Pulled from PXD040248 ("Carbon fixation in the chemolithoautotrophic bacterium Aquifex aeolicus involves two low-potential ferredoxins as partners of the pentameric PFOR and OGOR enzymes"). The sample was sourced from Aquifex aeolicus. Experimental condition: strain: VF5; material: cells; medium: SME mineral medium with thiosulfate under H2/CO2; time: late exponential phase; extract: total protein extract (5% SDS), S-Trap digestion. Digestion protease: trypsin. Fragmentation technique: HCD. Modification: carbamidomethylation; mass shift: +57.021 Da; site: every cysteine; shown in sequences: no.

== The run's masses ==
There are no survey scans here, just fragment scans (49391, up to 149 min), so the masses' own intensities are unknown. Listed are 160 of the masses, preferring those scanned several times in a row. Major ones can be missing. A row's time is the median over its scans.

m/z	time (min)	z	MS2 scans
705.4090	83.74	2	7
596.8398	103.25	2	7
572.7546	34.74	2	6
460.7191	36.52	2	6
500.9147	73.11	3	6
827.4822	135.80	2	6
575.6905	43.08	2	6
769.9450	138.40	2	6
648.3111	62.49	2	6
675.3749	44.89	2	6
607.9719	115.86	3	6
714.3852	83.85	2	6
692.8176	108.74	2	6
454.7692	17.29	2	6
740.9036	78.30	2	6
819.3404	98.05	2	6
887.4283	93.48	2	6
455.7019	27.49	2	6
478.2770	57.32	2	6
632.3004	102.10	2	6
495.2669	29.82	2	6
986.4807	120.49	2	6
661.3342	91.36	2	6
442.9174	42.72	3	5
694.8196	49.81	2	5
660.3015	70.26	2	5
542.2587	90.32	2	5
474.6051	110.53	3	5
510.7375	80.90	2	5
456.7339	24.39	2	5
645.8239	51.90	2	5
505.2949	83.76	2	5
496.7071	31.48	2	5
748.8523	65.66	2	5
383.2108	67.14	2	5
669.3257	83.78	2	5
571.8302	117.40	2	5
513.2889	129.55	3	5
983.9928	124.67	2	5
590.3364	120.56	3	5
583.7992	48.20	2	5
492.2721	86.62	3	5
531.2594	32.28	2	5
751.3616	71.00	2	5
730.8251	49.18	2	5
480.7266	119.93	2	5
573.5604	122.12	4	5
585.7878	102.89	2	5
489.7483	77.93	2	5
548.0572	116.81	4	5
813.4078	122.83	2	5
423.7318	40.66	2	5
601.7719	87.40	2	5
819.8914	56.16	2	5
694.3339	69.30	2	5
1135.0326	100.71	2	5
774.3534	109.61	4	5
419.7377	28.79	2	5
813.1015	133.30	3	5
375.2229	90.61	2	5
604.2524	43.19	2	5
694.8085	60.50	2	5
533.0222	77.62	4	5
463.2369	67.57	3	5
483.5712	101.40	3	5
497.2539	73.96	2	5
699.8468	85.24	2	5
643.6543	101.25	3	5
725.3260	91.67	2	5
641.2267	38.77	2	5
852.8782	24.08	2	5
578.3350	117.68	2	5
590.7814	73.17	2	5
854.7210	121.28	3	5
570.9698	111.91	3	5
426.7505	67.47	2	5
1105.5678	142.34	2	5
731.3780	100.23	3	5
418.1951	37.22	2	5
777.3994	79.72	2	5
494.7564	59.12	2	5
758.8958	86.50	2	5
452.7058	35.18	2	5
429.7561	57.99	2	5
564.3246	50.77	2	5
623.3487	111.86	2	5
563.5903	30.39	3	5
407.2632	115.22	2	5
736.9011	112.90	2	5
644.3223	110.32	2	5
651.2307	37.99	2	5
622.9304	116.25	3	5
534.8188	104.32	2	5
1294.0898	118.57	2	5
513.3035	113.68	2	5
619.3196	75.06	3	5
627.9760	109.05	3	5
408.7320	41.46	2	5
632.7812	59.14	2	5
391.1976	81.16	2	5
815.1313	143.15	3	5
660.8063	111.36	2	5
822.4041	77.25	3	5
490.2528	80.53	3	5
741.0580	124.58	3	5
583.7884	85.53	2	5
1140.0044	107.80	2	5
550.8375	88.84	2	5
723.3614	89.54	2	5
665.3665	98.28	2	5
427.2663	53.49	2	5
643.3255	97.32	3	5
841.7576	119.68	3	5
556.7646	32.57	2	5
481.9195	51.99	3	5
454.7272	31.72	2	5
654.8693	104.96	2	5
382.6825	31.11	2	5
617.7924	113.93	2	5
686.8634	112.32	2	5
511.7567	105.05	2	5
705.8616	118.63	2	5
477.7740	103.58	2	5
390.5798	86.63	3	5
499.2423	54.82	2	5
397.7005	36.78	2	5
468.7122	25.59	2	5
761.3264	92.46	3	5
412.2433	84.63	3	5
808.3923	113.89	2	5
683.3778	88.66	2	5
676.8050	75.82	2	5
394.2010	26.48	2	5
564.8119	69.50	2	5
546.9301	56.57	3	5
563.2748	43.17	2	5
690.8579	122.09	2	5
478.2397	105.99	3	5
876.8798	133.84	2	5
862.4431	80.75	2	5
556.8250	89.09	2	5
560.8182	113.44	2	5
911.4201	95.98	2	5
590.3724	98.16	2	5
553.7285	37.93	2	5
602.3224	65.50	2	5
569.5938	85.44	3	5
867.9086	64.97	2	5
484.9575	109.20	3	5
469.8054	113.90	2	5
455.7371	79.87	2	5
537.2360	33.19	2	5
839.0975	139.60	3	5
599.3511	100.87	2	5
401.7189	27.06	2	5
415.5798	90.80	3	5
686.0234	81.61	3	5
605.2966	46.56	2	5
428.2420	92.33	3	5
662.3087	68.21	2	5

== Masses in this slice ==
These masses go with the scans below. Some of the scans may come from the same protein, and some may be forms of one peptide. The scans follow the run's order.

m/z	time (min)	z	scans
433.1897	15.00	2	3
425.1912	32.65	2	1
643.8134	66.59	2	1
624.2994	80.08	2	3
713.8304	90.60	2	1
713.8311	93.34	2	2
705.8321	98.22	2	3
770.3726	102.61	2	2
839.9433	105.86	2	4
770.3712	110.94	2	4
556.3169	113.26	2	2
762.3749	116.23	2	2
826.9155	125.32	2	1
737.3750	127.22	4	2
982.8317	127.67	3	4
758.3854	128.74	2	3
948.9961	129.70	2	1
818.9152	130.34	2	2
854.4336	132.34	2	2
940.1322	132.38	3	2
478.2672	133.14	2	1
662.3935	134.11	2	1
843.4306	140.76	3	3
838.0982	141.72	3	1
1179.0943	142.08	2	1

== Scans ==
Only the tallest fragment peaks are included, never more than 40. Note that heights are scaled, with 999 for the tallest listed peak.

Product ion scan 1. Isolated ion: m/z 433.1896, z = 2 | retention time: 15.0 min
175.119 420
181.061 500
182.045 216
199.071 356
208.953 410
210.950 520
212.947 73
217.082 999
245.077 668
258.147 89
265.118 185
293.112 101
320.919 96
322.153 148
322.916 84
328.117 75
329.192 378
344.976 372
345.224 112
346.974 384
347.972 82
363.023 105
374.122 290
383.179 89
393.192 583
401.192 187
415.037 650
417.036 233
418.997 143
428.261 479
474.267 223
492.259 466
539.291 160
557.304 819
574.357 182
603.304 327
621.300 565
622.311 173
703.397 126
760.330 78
Ion assignments: a2 (217.082), y5-CH4SO (557.304), b2 (245.077), y3 (393.192), y5 (621.300), y4-CH4SO (428.261), y4 (492.259), y1 (175.119), y3-CH4SO (329.192), b3 (374.122), prec-CH4SO++ (401.192), y2 (322.153)
Leading candidate: DEEVAM[Oxidation]R (99%)

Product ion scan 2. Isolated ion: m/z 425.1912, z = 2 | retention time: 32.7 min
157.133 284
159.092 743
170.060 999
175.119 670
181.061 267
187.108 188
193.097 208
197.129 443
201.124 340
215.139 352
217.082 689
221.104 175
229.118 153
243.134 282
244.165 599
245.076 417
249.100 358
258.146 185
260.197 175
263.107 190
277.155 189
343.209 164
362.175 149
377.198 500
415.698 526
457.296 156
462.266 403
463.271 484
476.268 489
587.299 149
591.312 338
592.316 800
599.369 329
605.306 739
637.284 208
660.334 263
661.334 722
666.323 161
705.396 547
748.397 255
Compared with scan 1, the neutral mass is about 16.00 Da lighter. Shared peaks include that scan's b2 and y1. Shifted by that mass: scan 1's y3 to 377.198, y4 to 476.268, y5 to 605.306.
Ion assignments: y5 (605.306), a2 (217.082), y1 (175.119), y3 (377.198), y4 (476.268), b2 (245.076), y5-H2O (587.299)
Leading candidate: DEEVAMR (98%)

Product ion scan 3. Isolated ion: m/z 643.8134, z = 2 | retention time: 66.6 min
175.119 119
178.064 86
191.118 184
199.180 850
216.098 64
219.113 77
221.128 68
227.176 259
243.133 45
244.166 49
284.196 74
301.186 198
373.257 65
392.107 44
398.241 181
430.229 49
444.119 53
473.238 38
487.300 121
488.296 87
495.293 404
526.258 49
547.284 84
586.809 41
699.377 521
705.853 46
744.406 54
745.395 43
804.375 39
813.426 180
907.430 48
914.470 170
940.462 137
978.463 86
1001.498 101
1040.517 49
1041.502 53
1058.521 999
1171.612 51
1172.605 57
Ion assignments: y5 (495.293), y3 (301.186), a2 (191.118), y4 (398.241), y9 (940.462), b2 (219.113), y10-NH3++ (526.258)
Leading candidate: AFQGCDLPPPGK (90%)

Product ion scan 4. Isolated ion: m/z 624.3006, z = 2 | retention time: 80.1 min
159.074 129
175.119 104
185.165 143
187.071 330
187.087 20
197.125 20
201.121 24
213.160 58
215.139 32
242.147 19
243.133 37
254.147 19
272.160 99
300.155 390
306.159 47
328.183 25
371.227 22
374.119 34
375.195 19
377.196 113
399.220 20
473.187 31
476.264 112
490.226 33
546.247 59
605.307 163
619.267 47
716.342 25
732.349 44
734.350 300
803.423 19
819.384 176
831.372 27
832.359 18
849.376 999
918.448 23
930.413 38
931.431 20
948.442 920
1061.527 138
Relative to scan 2, the neutral mass is about 398.22 Da heavier. The peaks in common include that scan's y1, y3, y4 and y5.
Ion assignments: y7 (849.376), y8 (948.442), b3 (300.155), b2 (187.071), y6 (734.350), y5 (605.307), int. IV-CO (185.165), y9 (1061.527), a2 (159.074), y3 (377.196), y4 (476.264), y1 (175.119), a3 (272.160), int. IV (213.160), y2 (306.159), int. EI (243.133), int. DEE (374.119), int. EI-CO (215.139), int. VDEE (473.187), y7-H2O (831.372), y6-H2O (716.342), a4 (371.227), b4 (399.220)
Leading candidate: GEIVDEEVAMR (99%)

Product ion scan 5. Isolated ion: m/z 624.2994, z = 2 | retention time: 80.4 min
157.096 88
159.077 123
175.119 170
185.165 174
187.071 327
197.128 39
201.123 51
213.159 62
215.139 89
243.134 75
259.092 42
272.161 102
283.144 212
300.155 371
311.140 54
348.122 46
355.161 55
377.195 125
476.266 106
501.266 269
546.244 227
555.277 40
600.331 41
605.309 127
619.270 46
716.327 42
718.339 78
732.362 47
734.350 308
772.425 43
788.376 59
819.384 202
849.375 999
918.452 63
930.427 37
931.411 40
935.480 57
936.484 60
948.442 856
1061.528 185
Same precursor as scan 4 and at about the same time. Recurring here: that scan's y1, y3, y4, y5, y6, y7, y8 and y9.
Ion assignments: y7 (849.375), y8 (948.442), b3 (300.155), b2 (187.071), y6 (734.350), y9 (1061.528), int. IV-CO (185.165), y1 (175.119), y5 (605.309), y3 (377.195), a2 (159.077), y4 (476.266), a3 (272.161), int. EI-CO (215.139), int. EI (243.134), int. IV (213.159), int. EE (259.092), y8-NH3 (931.411), y8-H2O (930.427)
Leading candidate: GEIVDEEVAMR (99%)

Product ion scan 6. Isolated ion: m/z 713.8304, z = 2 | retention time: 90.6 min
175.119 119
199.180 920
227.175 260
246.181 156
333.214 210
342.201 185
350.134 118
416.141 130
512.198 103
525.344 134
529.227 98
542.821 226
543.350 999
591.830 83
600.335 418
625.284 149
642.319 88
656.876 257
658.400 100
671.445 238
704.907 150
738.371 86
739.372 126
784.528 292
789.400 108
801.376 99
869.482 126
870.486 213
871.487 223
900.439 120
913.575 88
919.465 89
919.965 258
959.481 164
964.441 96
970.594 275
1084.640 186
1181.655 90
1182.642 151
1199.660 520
Ion assignments: y8-CH4SO (900.439), y1 (175.119), b3 (350.134), y7-CH4SO (801.376), y8 (964.441)
Leading candidate: YGEIVDEEVAM[Oxidation]R (45%)

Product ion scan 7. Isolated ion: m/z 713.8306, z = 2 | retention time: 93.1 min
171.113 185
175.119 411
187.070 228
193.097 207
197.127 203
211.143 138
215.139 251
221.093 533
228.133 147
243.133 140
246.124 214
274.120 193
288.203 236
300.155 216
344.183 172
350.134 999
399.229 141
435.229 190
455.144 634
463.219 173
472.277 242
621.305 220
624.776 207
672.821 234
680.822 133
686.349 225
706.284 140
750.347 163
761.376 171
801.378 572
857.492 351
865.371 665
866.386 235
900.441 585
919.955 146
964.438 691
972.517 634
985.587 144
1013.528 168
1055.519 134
Ion assignments: b3 (350.134), y8 (964.438), y7 (865.371), y8-CH4SO (900.441), y7-CH4SO (801.378), b2 (221.093), y1 (175.119), y6-CH4SO (686.349), y5 (621.305), int. GEI (300.155), a2 (193.097), b4 (463.219), y9-CH4SO (1013.528), y6 (750.347)
Leading candidate: YGEIVDEEVAM[Oxidation]R (99%)

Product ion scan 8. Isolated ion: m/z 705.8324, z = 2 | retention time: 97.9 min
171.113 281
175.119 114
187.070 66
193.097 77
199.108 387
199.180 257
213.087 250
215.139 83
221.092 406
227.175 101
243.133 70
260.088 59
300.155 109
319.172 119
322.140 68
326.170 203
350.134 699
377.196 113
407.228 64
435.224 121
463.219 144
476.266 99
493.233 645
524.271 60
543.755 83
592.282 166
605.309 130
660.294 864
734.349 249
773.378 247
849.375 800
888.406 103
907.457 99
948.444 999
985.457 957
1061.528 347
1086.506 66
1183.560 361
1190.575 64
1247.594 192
Against scan 7, this peptide measures about 16.00 Da lighter. Shared peaks include scan 7's b2, b3, b4 and y1. Shifted by that mass: scan 7's y5 to 605.309, y6 to 734.349, y7 to 849.375, y8 to 948.444.
Ion assignments: y8 (948.444), y7 (849.375), b3 (350.134), b2 (221.092), y9 (1061.528), int. VA (171.113), y6 (734.349), y11 (1247.594), b4 (463.219), y5 (605.309), a4 (435.224), y1 (175.119), y3 (377.196), int. GEI (300.155), y4 (476.266), int. EI-CO (215.139), a2 (193.097), int. EI (243.133), a3 (322.140), int. GE (187.070), y10 (1190.575)
Leading candidate: YGEIVDEEVAMR (99%)

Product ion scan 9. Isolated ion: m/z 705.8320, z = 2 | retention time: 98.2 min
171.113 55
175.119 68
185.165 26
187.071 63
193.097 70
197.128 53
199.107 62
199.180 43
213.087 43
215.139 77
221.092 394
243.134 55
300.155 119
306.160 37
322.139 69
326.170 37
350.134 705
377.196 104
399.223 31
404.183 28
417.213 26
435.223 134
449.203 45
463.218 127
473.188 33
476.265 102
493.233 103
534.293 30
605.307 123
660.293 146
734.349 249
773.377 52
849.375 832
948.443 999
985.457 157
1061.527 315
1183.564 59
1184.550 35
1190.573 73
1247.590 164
The same precursor as scan 8 and at about the same time. The peaks in common include that scan's y4, y5, y6, y7, y8, y9, y10 and y11.
Ion assignments: y8 (948.443), y7 (849.375), b3 (350.134), b2 (221.092), y9 (1061.527), y6 (734.349), y11 (1247.590), a4 (435.223), b4 (463.218), y5 (605.307), int. GEI (300.155), y3 (377.196), y4 (476.265), int. EI-CO (215.139), y10 (1190.573), a2 (193.097), a3 (322.139), y1 (175.119), int. GE (187.071), int. EI (243.134), int. VA (171.113), y2 (306.160), int. VDEE (473.188), int. GEIV (399.223)
Leading candidate: YGEIVDEEVAMR (99%)

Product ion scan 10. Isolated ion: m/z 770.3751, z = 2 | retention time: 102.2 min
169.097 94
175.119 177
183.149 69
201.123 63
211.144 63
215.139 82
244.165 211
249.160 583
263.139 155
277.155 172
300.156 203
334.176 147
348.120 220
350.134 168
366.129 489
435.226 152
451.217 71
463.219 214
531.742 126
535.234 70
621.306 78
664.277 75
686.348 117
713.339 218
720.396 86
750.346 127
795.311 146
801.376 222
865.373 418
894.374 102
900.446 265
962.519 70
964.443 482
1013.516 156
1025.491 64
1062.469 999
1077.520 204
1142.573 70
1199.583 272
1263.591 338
Relative to scan 7, the neutral mass is about 113.09 Da heavier. Shared peaks include scan 7's y1, y5, y6, y7 and y8. Moved by the same mass: scan 7's b2 to 334.176 (b3 here), b3 to 463.219 (b4 here).
Ion assignments: a2 (249.160), y8 (964.443), y7 (865.373), y11 (1263.591), y8-CH4SO (900.446), y7-CH4SO (801.376), b4 (463.219), y9 (1077.520), int. GEI (300.156), y1 (175.119), b2 (277.155), int. YGE (350.134), a4 (435.226), b3 (334.176), y6 (750.346), y6-CH4SO (686.348), y5 (621.306), y10-CH4SO (1142.573)
Leading candidate: LYGEIVDEEVAM[Oxidation]R (99%)

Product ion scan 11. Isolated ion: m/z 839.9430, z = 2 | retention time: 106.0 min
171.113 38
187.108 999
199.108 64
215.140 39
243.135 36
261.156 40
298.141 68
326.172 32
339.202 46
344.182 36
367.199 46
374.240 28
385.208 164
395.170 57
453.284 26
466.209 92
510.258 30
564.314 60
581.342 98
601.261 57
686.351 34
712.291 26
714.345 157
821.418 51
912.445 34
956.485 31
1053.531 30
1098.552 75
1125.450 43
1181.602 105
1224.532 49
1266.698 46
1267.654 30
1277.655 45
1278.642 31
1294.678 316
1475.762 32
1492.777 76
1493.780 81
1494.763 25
Ion assignments: y2 (187.108), b12 (1294.678), y4 (385.208), b11 (1181.602), b5 (581.342), b14 isotope (1493.780), b14 (1492.777), y11 (1098.552), int. PT (199.108), b5-NH3 (564.314), int. PGPEGY (601.261), int. PIQ (339.202), y4-H2O (367.199), b12-NH3 (1277.655), int. PT-CO (171.113), b14-NH3 (1475.762), b4 (453.284)
Leading candidate: KNPIQPGPEGYIPTPA (90%)

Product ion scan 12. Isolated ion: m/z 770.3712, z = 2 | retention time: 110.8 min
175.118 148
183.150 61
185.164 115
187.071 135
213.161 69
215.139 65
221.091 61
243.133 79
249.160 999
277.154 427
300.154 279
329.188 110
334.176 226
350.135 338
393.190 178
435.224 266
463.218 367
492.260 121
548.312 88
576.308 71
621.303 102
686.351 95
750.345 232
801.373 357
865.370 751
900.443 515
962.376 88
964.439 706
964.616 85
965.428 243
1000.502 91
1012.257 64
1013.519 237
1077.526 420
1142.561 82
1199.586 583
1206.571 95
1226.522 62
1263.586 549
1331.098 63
Same precursor as scan 10, but 9 min later. Recurring here: scan 10's b4, y1, y5, y6, y7, y8, y9 and y11.
Ion assignments: a2 (249.160), y7 (865.370), y8 (964.439), y11-CH4SO (1199.586), y11 (1263.586), y8-CH4SO (900.443), b2 (277.154), y9 (1077.526), b4 (463.218), y7-CH4SO (801.373), int. YGE (350.135), int. GEI (300.154), a4 (435.224), y9-CH4SO (1013.519), y6 (750.345), b3 (334.176), y3 (393.190), y1 (175.118), int. GE (187.071), y4 (492.260), int. IV-CO (185.164), y5 (621.303), y6-CH4SO (686.351), y10 (1206.571), y10-CH4SO (1142.561), int. EI (243.133), b5 (576.308), int. IV (213.161), int. EI-CO (215.139), int. YG (221.091)
Leading candidate: LYGEIVDEEVAM[Oxidation]R (99%)

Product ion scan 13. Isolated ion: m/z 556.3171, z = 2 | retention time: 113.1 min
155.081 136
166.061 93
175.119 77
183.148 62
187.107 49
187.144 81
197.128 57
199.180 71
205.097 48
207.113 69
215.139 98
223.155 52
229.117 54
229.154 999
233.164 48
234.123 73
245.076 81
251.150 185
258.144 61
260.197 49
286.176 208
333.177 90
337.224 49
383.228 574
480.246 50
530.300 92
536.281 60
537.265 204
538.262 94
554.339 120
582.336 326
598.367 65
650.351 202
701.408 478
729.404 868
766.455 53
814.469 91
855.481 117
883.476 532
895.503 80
Ion assignments: y2 (229.154), b6 (729.404), y4 (383.228), b8 (883.476), a6 (701.408), b5 (582.336), y3 (286.176), int. PG (155.081), a5 (554.339), a8 (855.481), int. TI (215.139), y5 (530.300), int. TI-CO (187.144), int. TI-H2O (197.128)
Leading candidate: RNPTIFPGPL (75%)

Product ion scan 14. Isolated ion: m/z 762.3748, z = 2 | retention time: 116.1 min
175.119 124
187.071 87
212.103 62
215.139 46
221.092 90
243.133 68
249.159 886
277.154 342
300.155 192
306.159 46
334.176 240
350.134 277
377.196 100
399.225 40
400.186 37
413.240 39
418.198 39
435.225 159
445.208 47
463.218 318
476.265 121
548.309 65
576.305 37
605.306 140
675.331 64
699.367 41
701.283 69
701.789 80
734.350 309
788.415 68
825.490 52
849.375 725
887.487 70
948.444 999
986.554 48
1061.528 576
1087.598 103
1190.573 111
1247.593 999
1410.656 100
Compared with scan 12, the neutral mass is about 15.99 Da lighter. Recurring here: scan 12's b2, b3, b4, b5 and y1. Shifted by that mass: scan 12's y3 to 377.196, y4 to 476.265, y5 to 605.306, y6 to 734.350, y7 to 849.375.
Ion assignments: y8 (948.444), y11 (1247.593), a2 (249.159), y7 (849.375), y9 (1061.528), b2 (277.154), b4 (463.218), y6 (734.350), int. YGE (350.134), b3 (334.176), int. GEI (300.155), a4 (435.225), y5 (605.306), y1 (175.119), y4 (476.265), y10 (1190.573), y3 (377.196), y12 (1410.656), int. YG (221.092), int. GE (187.071), int. EI (243.133), a5 (548.309), b4-H2O (445.208), int. EI-CO (215.139), y2 (306.159), int. GEIV (399.225), b5 (576.305)
Leading candidate: LYGEIVDEEVAMR (99%)

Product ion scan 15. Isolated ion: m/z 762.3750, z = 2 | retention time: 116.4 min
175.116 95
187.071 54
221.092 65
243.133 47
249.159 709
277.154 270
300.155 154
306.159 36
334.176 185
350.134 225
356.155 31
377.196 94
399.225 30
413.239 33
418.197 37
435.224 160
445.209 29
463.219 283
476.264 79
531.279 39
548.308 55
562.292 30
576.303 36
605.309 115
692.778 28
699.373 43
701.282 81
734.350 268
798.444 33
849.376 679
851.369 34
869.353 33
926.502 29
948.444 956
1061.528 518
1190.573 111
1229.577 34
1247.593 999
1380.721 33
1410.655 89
Same precursor as scan 14 and at about the same time. Recurring here: that scan's y5, y6, y7, y8, y9, y10, y11 and y12.
Ion assignments: y11 (1247.593), y8 (948.444), a2 (249.159), y7 (849.376), y9 (1061.528), b4 (463.219), b2 (277.154), y6 (734.350), int. YGE (350.134), b3 (334.176), a4 (435.224), int. GEI (300.155), y5 (605.309), y10 (1190.573), y1 (175.116), y3 (377.196), y12 (1410.655), y4 (476.264), int. YG (221.092), a5 (548.308), int. GE (187.071), int. EI (243.133), y2 (306.159), b5 (576.303), y11-H2O (1229.577), int. GEIV (399.225), b4-H2O (445.209)
Leading candidate: LYGEIVDEEVAMR (99%)

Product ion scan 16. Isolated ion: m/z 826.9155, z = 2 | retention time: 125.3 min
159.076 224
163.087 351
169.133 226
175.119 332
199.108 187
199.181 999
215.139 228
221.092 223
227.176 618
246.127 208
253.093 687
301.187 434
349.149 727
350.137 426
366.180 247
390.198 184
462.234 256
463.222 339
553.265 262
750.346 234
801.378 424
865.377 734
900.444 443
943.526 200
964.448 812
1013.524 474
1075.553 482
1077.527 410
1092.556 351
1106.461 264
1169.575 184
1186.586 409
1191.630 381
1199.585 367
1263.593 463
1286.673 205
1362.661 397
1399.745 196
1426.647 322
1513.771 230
Compared with scan 10, this peptide measures about 113.08 Da heavier. Recurring here: scan 10's y1, y6, y7, y8, y9 and y11.
Ion assignments: a2 (199.181), y8 (964.448), y7 (865.377), b2 (227.176), y9-CH4SO (1013.524), y11 (1263.593), y8-CH4SO (900.444), int. YGE (350.137), y7-CH4SO (801.378), y9 (1077.527), y12-CH4SO (1362.661), y11-CH4SO (1199.585), int. LYGE (463.222), y1 (175.119), y12 (1426.647), y6 (750.346)
Leading candidate: LLYGEIVDEEVAM[Oxidation]R (99%)

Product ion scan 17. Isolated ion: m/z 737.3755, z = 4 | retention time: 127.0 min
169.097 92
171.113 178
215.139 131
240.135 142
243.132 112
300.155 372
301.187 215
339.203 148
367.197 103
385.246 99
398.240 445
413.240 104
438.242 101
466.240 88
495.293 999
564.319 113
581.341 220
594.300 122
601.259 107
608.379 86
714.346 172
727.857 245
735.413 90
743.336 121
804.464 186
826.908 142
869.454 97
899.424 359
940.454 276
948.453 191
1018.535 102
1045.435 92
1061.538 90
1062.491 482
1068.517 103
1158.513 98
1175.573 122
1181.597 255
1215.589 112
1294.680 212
Against scan 11, the neutral mass is about 1267.60 Da heavier. Shared peaks include that scan's b5, b11 and b12.
Ion assignments: y5 (495.293), y4 (398.240), y9 (940.454), b11 (1181.597), y14++ (727.857), b5 (581.341), y3 (301.187), b12 (1294.680), int. PIQ (339.203), int. PAA (240.135), y16++ (826.908), b5-NH3 (564.319), y11 (1215.589), int. PGPEGY (601.259), int. PTPA (367.197), y10 (1068.517), b10 (1018.535), int. PA (169.097), b7 (735.413), y6 (608.379)
Leading candidate: KNPIQPGPEGYIPTPAAFQGCDLPPPGK (90%)
Looks chimeric with: IGEIYGVEFEYR (2+), giving b2 (171.113), b3 (300.155), b4 (413.240), y5 (743.336), y7 (899.424), y8 (1062.491), y9 (1175.573)

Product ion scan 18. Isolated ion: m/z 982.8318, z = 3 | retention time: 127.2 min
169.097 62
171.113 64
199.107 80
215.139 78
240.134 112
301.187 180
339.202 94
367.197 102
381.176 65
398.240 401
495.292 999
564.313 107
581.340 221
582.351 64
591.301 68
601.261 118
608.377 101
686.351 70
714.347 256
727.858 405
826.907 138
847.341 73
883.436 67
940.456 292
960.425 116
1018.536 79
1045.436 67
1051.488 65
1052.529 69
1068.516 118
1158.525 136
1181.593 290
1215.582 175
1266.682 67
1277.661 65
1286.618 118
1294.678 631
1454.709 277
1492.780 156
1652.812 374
The same neutral mass as scan 17, at another charge and at about the same time. Recurring here: that scan's y4, y5, y6, y9, y10, y11, y14++ and y16++.
Ion assignments: y5 (495.292), b12 (1294.678), y14++ (727.858), y4 (398.240), y16 (1652.812), y9 (940.456), b11 (1181.593), y14 (1454.709), b5 (581.340), y3 (301.187), y11 (1215.582), b14 (1492.780), y16++ (826.907), int. PGPEGY (601.261), y12 (1286.618), y10 (1068.516), int. PAA (240.134), b5-NH3 (564.313), int. PTPA (367.197), y6 (608.377), int. PIQ (339.202), int. PT (199.107), b10 (1018.536), b11++ (591.301), y8 (883.436), a12 (1266.682), b12-NH3 (1277.661), y10-NH3 (1051.488), int. PGPE (381.176), int. PT-CO (171.113), int. PA (169.097)
Leading candidate: KNPIQPGPEGYIPTPAAFQGCDLPPPGK (99%)

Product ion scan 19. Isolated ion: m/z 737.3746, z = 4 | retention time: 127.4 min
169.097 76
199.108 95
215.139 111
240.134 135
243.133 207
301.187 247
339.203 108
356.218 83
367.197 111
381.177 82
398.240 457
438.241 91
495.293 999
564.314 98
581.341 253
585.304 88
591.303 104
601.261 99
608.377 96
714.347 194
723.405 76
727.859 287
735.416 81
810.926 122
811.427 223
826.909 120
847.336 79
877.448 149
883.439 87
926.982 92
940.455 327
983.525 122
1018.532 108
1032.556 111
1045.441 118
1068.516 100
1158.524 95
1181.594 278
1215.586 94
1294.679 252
Same precursor as scan 17 and at about the same time. The peaks in common include scan 17's y4, y5, y6, y9, y10, y11, y14++ and y16++.
Ion assignments: y5 (495.293), y4 (398.240), y9 (940.455), y14++ (727.859), b11 (1181.594), b5 (581.341), b12 (1294.679), y3 (301.187), int. PAA (240.134), y16++ (826.909), int. PTPA (367.197), int. PIQ (339.203), b10 (1018.532), b11++ (591.303), y10 (1068.516), int. PGPEGY (601.261), b5-NH3 (564.314), y6 (608.377), int. PT (199.108), y11 (1215.586), int. PTPAAF (585.304), y8 (883.439), int. PGPE (381.177), b7 (735.416), int. PA (169.097), y7 (723.405)
Leading candidate: KNPIQPGPEGYIPTPAAFQGCDLPPPGK (99%)

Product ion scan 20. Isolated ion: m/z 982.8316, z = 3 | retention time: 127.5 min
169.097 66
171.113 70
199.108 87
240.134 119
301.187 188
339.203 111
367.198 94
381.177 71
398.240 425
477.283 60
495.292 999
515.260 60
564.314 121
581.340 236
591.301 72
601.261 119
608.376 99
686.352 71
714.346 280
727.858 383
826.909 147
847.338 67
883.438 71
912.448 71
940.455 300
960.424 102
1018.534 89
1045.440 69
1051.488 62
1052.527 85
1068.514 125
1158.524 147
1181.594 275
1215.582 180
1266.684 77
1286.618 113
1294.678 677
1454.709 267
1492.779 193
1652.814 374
The same neutral mass as scan 17, in a different charge state and at about the same time. Shared peaks include that scan's y4, y5, y6, y9, y10, y11, y14++ and y16++.
Ion assignments: y5 (495.292), b12 (1294.678), y4 (398.240), y14++ (727.858), y16 (1652.814), y9 (940.455), b11 (1181.594), y14 (1454.709), b5 (581.340), b14 (1492.779), y3 (301.187), y11 (1215.582), y16++ (826.909), y10 (1068.514), b5-NH3 (564.314), int. PGPEGY (601.261), int. PAA (240.134), y12 (1286.618), int. PIQ (339.203), y6 (608.376), int. PTPA (367.198), b10 (1018.534), int. PT (199.108), a12 (1266.684), b11++ (591.301), y8 (883.438), int. PGPE (381.177), int. PT-CO (171.113), int. PA (169.097), y10-NH3 (1051.488), int. PAAFQ (515.260)
Leading candidate: KNPIQPGPEGYIPTPAAFQGCDLPPPGK (99%)

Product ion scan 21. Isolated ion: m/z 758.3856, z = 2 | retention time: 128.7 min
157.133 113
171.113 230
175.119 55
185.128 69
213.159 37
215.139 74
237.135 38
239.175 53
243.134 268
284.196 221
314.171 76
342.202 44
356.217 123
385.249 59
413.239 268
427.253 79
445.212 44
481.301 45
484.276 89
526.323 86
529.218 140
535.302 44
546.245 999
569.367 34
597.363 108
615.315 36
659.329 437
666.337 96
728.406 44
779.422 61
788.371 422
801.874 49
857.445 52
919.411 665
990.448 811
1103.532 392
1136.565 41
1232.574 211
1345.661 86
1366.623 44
Ion assignments: y4 (546.245), y8 (990.448), y7 (919.411), y5 (659.329), y6 (788.371), y9 (1103.532), int. LE (243.134), b4 (413.239), b2 (171.113), b3 (284.196), y10 (1232.574), y4-NH3 (529.218), int. LEL (356.217), int. LA-CO (157.133), b6 (597.363), b5 (526.323), y11 (1345.661), int. LELA (427.253), int. ELA (314.171), int. LE-CO (215.139), int. LA (185.128), y1 (175.119), b8 (857.445), b7 (728.406), int. VLE (342.202), int. ELAM (445.212), int. VL (213.159), a6 (569.367)
Leading candidate: AVLELAMEIPNCR (99%)

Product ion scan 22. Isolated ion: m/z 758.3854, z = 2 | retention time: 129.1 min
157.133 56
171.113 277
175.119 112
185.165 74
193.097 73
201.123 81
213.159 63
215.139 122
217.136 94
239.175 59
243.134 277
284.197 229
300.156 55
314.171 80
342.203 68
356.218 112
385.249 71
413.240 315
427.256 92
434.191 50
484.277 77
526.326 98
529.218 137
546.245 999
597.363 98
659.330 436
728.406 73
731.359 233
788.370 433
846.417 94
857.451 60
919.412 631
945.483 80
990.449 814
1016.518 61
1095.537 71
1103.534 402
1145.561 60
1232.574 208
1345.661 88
Same precursor as scan 21 and at about the same time. The peaks in common include scan 21's y4, y5, y6, y7, y8, y9, y10 and y11.
Ion assignments: y4 (546.245), y8 (990.449), y7 (919.412), y5 (659.330), y6 (788.370), y9 (1103.534), b4 (413.240), int. LE (243.134), b2 (171.113), b3 (284.197), y10 (1232.574), y4-NH3 (529.218), int. LE-CO (215.139), int. LEL (356.218), y1 (175.119), b6 (597.363), b5 (526.326), int. LELA (427.256), y11 (1345.661), int. ELA (314.171), int. VL-CO (185.165), b7 (728.406), int. VLE (342.203), int. VL (213.159), b8 (857.451)
Leading candidate: AVLELAMEIPNCR (99%)

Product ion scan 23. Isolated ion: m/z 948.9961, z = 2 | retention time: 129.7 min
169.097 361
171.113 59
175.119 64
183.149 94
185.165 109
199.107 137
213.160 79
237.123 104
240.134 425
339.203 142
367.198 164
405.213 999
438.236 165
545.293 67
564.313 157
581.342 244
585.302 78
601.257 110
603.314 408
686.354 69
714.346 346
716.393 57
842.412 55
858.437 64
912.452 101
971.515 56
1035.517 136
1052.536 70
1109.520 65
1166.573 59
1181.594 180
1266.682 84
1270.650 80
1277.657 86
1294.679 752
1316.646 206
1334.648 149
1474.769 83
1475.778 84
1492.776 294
Against scan 11, the neutral mass is about 218.11 Da heavier. Recurring here: scan 11's b5, b11, b12 and b14. Shifted by that mass: that scan's y2 to 405.213 (y4 here), y4 to 603.314 (y6 here), y11 to 1316.646 (y13 here).
Ion assignments: y4 (405.213), b12 (1294.679), int. PAA (240.134), y6 (603.314), int. PA (169.097), b14 (1492.776), b5 (581.342), y13 (1316.646), b11 (1181.594), int. PTPAA (438.236), int. PTPA (367.198), b5-NH3 (564.313), int. PIQ (339.203), int. PT (199.107), int. PGPEGY (601.257), y2 (237.123), b12-NH3 (1277.657), b14-H2O isotope (1475.778), a12 (1266.682), b14-H2O (1474.769), y6-H2O (585.302), int. PT-CO (171.113), y7 (716.393)
Leading candidate: KNPIQPGPEGYIPTPAAF (90%)

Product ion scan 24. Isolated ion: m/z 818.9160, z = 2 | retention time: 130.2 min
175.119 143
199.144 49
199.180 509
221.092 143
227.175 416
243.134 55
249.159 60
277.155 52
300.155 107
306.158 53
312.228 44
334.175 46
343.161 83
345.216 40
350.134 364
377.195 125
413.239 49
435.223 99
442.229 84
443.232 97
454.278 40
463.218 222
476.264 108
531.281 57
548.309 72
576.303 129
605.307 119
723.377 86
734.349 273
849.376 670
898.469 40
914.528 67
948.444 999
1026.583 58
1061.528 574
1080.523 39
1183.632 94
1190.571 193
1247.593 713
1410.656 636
Against scan 16, the neutral mass is about 16.00 Da lighter. Recurring here: that scan's b2 and y1. Shifted by that mass: scan 16's y6 to 734.349, y7 to 849.376, y8 to 948.444, y9 to 1061.528, y11 to 1247.593.
Ion assignments: y8 (948.444), y11 (1247.593), y7 (849.376), y12 (1410.656), y9 (1061.528), a2 (199.180), b2 (227.175), int. YGE (350.134), y6 (734.349), int. LYGE (463.218), y10 (1190.571), y1 (175.119), int. YG (221.092), b5 (576.303), y3 (377.195), y5 (605.307), y4 (476.264), int. GEI (300.155), a5 (548.309), int. LY-CO (249.159), int. EI (243.134), y2 (306.158), int. LY (277.155), int. LYG (334.175)
Leading candidate: LLYGEIVDEEVAMR (99%)

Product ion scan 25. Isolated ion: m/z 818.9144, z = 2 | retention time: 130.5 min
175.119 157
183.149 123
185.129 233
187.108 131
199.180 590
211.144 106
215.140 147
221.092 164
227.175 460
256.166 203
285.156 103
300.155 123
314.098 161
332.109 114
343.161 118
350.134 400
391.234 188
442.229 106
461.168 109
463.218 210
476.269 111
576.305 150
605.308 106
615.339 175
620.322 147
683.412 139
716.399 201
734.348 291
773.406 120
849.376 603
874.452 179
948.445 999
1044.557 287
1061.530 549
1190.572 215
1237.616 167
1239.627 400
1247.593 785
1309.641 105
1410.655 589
The same precursor as scan 24 and at about the same time. Shared peaks include scan 24's y5, y6, y7, y8, y9, y10, y11 and y12.
Ion assignments: y8 (948.445), y11 (1247.593), y7 (849.376), a2 (199.180), y12 (1410.655), y9 (1061.530), b2 (227.175), int. YGE (350.134), y6 (734.348), y10 (1190.572), int. LYGE (463.218), int. YG (221.092), y1 (175.119), b5 (576.305), int. GEI (300.155), y4 (476.269), y5 (605.308)
Leading candidate: LLYGEIVDEEVAMR (99%)

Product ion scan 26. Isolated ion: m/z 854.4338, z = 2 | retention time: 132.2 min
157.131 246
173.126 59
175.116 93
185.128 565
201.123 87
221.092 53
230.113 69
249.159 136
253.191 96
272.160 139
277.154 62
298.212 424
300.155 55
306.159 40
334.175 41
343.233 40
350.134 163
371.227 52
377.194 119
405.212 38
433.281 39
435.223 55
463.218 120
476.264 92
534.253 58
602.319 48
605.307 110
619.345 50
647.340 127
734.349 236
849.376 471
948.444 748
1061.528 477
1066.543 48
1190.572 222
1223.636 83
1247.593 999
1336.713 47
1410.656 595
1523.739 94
Against scan 24, the neutral mass is about 71.04 Da heavier. The peaks in common include that scan's y5, y6, y7, y8, y9, y10, y11 and y12. Shifted by that mass: scan 24's b2 to 298.212 (b3 here), b5 to 647.340 (b6 here).
Ion assignments: y11 (1247.593), y8 (948.444), y12 (1410.656), b2 (185.128), y9 (1061.528), y7 (849.376), b3 (298.212), a2 (157.131), y6 (734.349), y10 (1190.572), int. YGE (350.134), int. LY-CO (249.159), b6 (647.340), int. LYGE (463.218), y3 (377.194), y5 (605.307), y13 (1523.739), y1 (175.116), y4 (476.264), int. LY (277.154), int. GEI (300.155), int. YG (221.092), a6 (619.345), int. LYG (334.175), y2 (306.159)
Leading candidate: ALLYGEIVDEEVAMR (99%)

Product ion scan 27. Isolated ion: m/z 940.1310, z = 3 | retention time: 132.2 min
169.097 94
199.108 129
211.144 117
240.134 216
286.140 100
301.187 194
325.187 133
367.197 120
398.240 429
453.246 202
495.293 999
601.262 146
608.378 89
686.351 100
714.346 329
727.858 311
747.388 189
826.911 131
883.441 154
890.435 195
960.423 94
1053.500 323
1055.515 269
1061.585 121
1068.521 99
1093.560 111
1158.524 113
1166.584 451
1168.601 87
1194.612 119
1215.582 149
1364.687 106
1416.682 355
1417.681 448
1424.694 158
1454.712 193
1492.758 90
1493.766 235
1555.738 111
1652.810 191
Compared with scan 19, the neutral mass is about 128.10 Da lighter. Shared peaks include scan 19's y4, y5, y6, y8, y10, y11, y14++ and y16++. Moved by the same mass: that scan's b5 to 453.246 (b4 here), b10 to 890.435 (b9 here), b11 to 1053.500 (b10 here), b12 to 1166.584 (b11 here).
Ion assignments: y5 (495.293), b11 (1166.584), y4 (398.240), b10 (1053.500), y14++ (727.858), int. PAA (240.134), b4 (453.246), b9 (890.435), y3 (301.187), y14 (1454.712), y16 (1652.810), y8 (883.441), y11 (1215.582), int. PGPEGY (601.262), b3 (325.187), y16++ (826.911), int. PT (199.108), int. PTPA (367.197), int. PI (211.144), b13 (1364.687), y10 (1068.521), int. PA (169.097), y6 (608.378)
Leading candidate: NPIQPGPEGYIPTPAAFQGCDLPPPGK (99%)

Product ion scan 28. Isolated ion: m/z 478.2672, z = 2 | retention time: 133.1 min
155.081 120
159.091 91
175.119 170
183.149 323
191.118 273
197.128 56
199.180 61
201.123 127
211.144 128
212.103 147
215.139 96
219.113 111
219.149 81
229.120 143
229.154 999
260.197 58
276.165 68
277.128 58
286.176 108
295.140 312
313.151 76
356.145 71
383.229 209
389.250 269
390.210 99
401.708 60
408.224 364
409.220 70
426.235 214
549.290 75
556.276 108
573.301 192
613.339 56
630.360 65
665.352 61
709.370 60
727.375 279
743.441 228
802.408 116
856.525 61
Ion assignments: y2 (229.154), b4-H2O (408.224), b3-H2O (295.140), b7 (727.375), b4 (426.235), y4 (383.229), b5 (573.301), b2 (212.103), y2-H2O (211.144), int. PG (155.081), y3 (286.176), b5-NH3 (556.276), int. TI (215.139), b3 (313.151), b7-H2O (709.370), int. TI-H2O (197.128)
Leading candidate: NPTIFPGPL (99%)

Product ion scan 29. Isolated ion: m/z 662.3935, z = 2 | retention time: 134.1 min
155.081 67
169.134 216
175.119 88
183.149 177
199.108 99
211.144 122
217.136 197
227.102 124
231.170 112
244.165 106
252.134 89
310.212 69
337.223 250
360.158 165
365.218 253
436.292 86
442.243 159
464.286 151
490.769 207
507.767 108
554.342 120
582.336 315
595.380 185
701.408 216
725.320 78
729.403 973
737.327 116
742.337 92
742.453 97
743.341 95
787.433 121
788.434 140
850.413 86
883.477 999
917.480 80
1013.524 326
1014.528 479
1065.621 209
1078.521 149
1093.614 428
Ion assignments: b8 (883.477), b6 (729.403), b10 (1093.614), b5 (582.336), int. PGPL (365.218), a6 (701.408), a10 (1065.621), b9++ (490.769), y6 (595.380), int. PL-CO (183.149), b8++ (442.243), int. PGPLV (464.286), int. PL (211.144), a5 (554.342), y2 (231.170), int. PT (199.108), y7 (742.453), int. PGP (252.134), int. PLV (310.212), int. PG (155.081)
Leading candidate: RNPTIFPGPLVL (85%)

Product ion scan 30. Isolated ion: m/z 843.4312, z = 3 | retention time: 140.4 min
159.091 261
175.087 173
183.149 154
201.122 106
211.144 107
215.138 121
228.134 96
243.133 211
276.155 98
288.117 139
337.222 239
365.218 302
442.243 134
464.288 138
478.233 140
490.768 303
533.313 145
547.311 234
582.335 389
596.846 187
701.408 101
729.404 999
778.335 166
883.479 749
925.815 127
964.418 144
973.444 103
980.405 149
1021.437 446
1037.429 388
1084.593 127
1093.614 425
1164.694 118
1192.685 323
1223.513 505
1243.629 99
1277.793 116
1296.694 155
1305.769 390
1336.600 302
Compared with scan 29, the neutral mass is about 1204.50 Da heavier. Recurring here: that scan's b5, b6, b8, b8++, b9++ and b10.
Ion assignments: b6 (729.404), b8 (883.479), y10 (1223.513), y9 (1021.437), b10 (1093.614), b12 (1305.769), b5 (582.335), b11 (1192.685), b9++ (490.768), int. PGPL (365.218), y11 (1336.600), immonium W (159.091), b10++ (547.311), b11++ (596.846), y7 (778.335), int. PL-CO (183.149), y8 (964.418), y4 (478.233), int. PGPLV (464.288), b8++ (442.243), int. TI (215.138), a11 (1164.694), int. PL (211.144), a6 (701.408), y2 (276.155)
Leading candidate: RNPTIFPGPLVLW[Oxidation]GWNADAMEK (70%); RNPTIFPGPLVLWGW[Oxidation]NADAMEK (15%); RNPTIFPGPLVLWGWNADAM[Oxidation]EK (10%)

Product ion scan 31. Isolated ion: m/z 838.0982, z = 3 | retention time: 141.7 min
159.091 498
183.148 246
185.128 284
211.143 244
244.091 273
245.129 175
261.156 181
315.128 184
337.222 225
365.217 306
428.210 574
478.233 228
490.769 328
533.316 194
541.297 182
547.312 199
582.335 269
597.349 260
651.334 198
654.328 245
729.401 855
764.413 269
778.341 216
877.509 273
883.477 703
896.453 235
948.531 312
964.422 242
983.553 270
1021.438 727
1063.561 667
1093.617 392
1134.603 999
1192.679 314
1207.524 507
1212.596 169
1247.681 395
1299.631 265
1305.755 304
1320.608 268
Against scan 29, the neutral mass is about 1188.50 Da heavier. Recurring here: that scan's b5, b6, b8, b9++ and b10.
Ion assignments: b6 (729.401), y9 (1021.438), b8 (883.477), y10 (1207.524), immonium W (159.091), b10 (1093.617), b9++ (490.769), b11 (1192.679), int. PGPL (365.217), b12 (1305.755), b5 (582.335), y11 (1320.608), int. PL-CO (183.148), int. PL (211.143), y8 (964.422), y4 (478.233), y7 (778.341), b10++ (547.312), int. FP (245.129)
Leading candidate: RNPTIFPGPLVLWGWNADAMEK (99%)

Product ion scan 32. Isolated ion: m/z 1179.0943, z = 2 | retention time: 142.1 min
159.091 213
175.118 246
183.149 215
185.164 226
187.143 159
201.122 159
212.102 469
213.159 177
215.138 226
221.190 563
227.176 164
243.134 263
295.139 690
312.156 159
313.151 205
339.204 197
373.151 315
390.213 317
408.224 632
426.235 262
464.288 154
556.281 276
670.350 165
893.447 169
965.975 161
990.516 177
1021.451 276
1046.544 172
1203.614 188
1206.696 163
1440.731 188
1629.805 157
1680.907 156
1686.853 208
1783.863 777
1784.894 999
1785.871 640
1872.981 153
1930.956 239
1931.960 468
Ion assignments: y16 (1783.863), b3-H2O (295.139), b4-H2O (408.224), b2 (212.102), b18-H2O (1931.960), y9 (1021.451), b5-NH3 (556.281), b4 (426.235), y17 (1930.956), int. TI (215.138), int. LV-CO (185.164), immonium W (159.091), y15 (1686.853), b3 (313.151), int. LV (213.159), b6 (670.350), y17++ (965.975), int. TI-CO (187.143), y14 (1629.805), int. PGPLV (464.288)
Leading candidate: NPTIFPGPLVLWGWNADAMEK with an M+1 precursor (90%)

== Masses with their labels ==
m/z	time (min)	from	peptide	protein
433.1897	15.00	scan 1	DEEVAM[Oxidation]R	2-oxoglutarate:ferredoxin oxidoreductase (O67228)
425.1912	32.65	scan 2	DEEVAMR	2-oxoglutarate:ferredoxin oxidoreductase (O67228)
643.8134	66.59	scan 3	AFQGCDLPPPGK	2-oxoglutarate:ferredoxin oxidoreductase (O67228)
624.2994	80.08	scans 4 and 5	GEIVDEEVAMR	2-oxoglutarate:ferredoxin oxidoreductase (O67228)
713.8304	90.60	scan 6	YGEIVDEEVAM[Oxidation]R (only a guess)	2-oxoglutarate:ferredoxin oxidoreductase (O67228), if the peptide is right
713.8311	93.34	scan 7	YGEIVDEEVAM[Oxidation]R	2-oxoglutarate:ferredoxin oxidoreductase (O67228)
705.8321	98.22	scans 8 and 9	YGEIVDEEVAMR	2-oxoglutarate:ferredoxin oxidoreductase (O67228)
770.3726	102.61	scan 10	LYGEIVDEEVAM[Oxidation]R	2-oxoglutarate:ferredoxin oxidoreductase (O67228)
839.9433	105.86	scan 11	KNPIQPGPEGYIPTPA	2-oxoglutarate:ferredoxin oxidoreductase (O67228)
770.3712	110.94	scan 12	LYGEIVDEEVAM[Oxidation]R	2-oxoglutarate:ferredoxin oxidoreductase (O67228)
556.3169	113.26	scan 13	RNPTIFPGPL (uncertain)	2-oxoglutarate:ferredoxin oxidoreductase (O67228), if the peptide is right
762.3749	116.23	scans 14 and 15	LYGEIVDEEVAMR	2-oxoglutarate:ferredoxin oxidoreductase (O67228)
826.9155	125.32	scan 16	LLYGEIVDEEVAM[Oxidation]R	2-oxoglutarate:ferredoxin oxidoreductase (O67228)
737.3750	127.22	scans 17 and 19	KNPIQPGPEGYIPTPAAFQGCDLPPPGK	2-oxoglutarate:ferredoxin oxidoreductase (O67228)
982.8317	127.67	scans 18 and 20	KNPIQPGPEGYIPTPAAFQGCDLPPPGK	2-oxoglutarate:ferredoxin oxidoreductase (O67228)
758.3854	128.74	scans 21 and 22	AVLELAMEIPNCR	2-oxoglutarate:ferredoxin oxidoreductase (O67228)
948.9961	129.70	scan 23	KNPIQPGPEGYIPTPAAF	2-oxoglutarate:ferredoxin oxidoreductase (O67228)
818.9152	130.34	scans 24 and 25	LLYGEIVDEEVAMR	2-oxoglutarate:ferredoxin oxidoreductase (O67228)
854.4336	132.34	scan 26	ALLYGEIVDEEVAMR	2-oxoglutarate:ferredoxin oxidoreductase (O67228)
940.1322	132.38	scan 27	NPIQPGPEGYIPTPAAFQGCDLPPPGK	2-oxoglutarate:ferredoxin oxidoreductase (O67228)
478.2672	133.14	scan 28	NPTIFPGPL	2-oxoglutarate:ferredoxin oxidoreductase (O67228)
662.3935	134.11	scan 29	RNPTIFPGPLVL	2-oxoglutarate:ferredoxin oxidoreductase (O67228)
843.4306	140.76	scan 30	RNPTIFPGPLVLW[Oxidation]GWNADAMEK (site uncertain)	2-oxoglutarate:ferredoxin oxidoreductase (O67228)
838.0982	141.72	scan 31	RNPTIFPGPLVLWGWNADAMEK	2-oxoglutarate:ferredoxin oxidoreductase (O67228)
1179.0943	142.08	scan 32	NPTIFPGPLVLWGWNADAMEK with an M+1 precursor	2-oxoglutarate:ferredoxin oxidoreductase (O67228)

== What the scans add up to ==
- Scans 1, 2, 3, 4, 5, 7, 8, 9, 10, 11, 12, 14, 15, 16, 17, 18, 19, 20, 21, 22, 23, 24, 25, 26, 27, 28, 29, 30, 31 and 32: 16 peptides of 2-oxoglutarate:ferredoxin oxidoreductase (aq_1166, O67228). These scans cover residues 9-51, 61-82 and 85-97 of its 244 residues. Scans 6 and 13 may belong here too.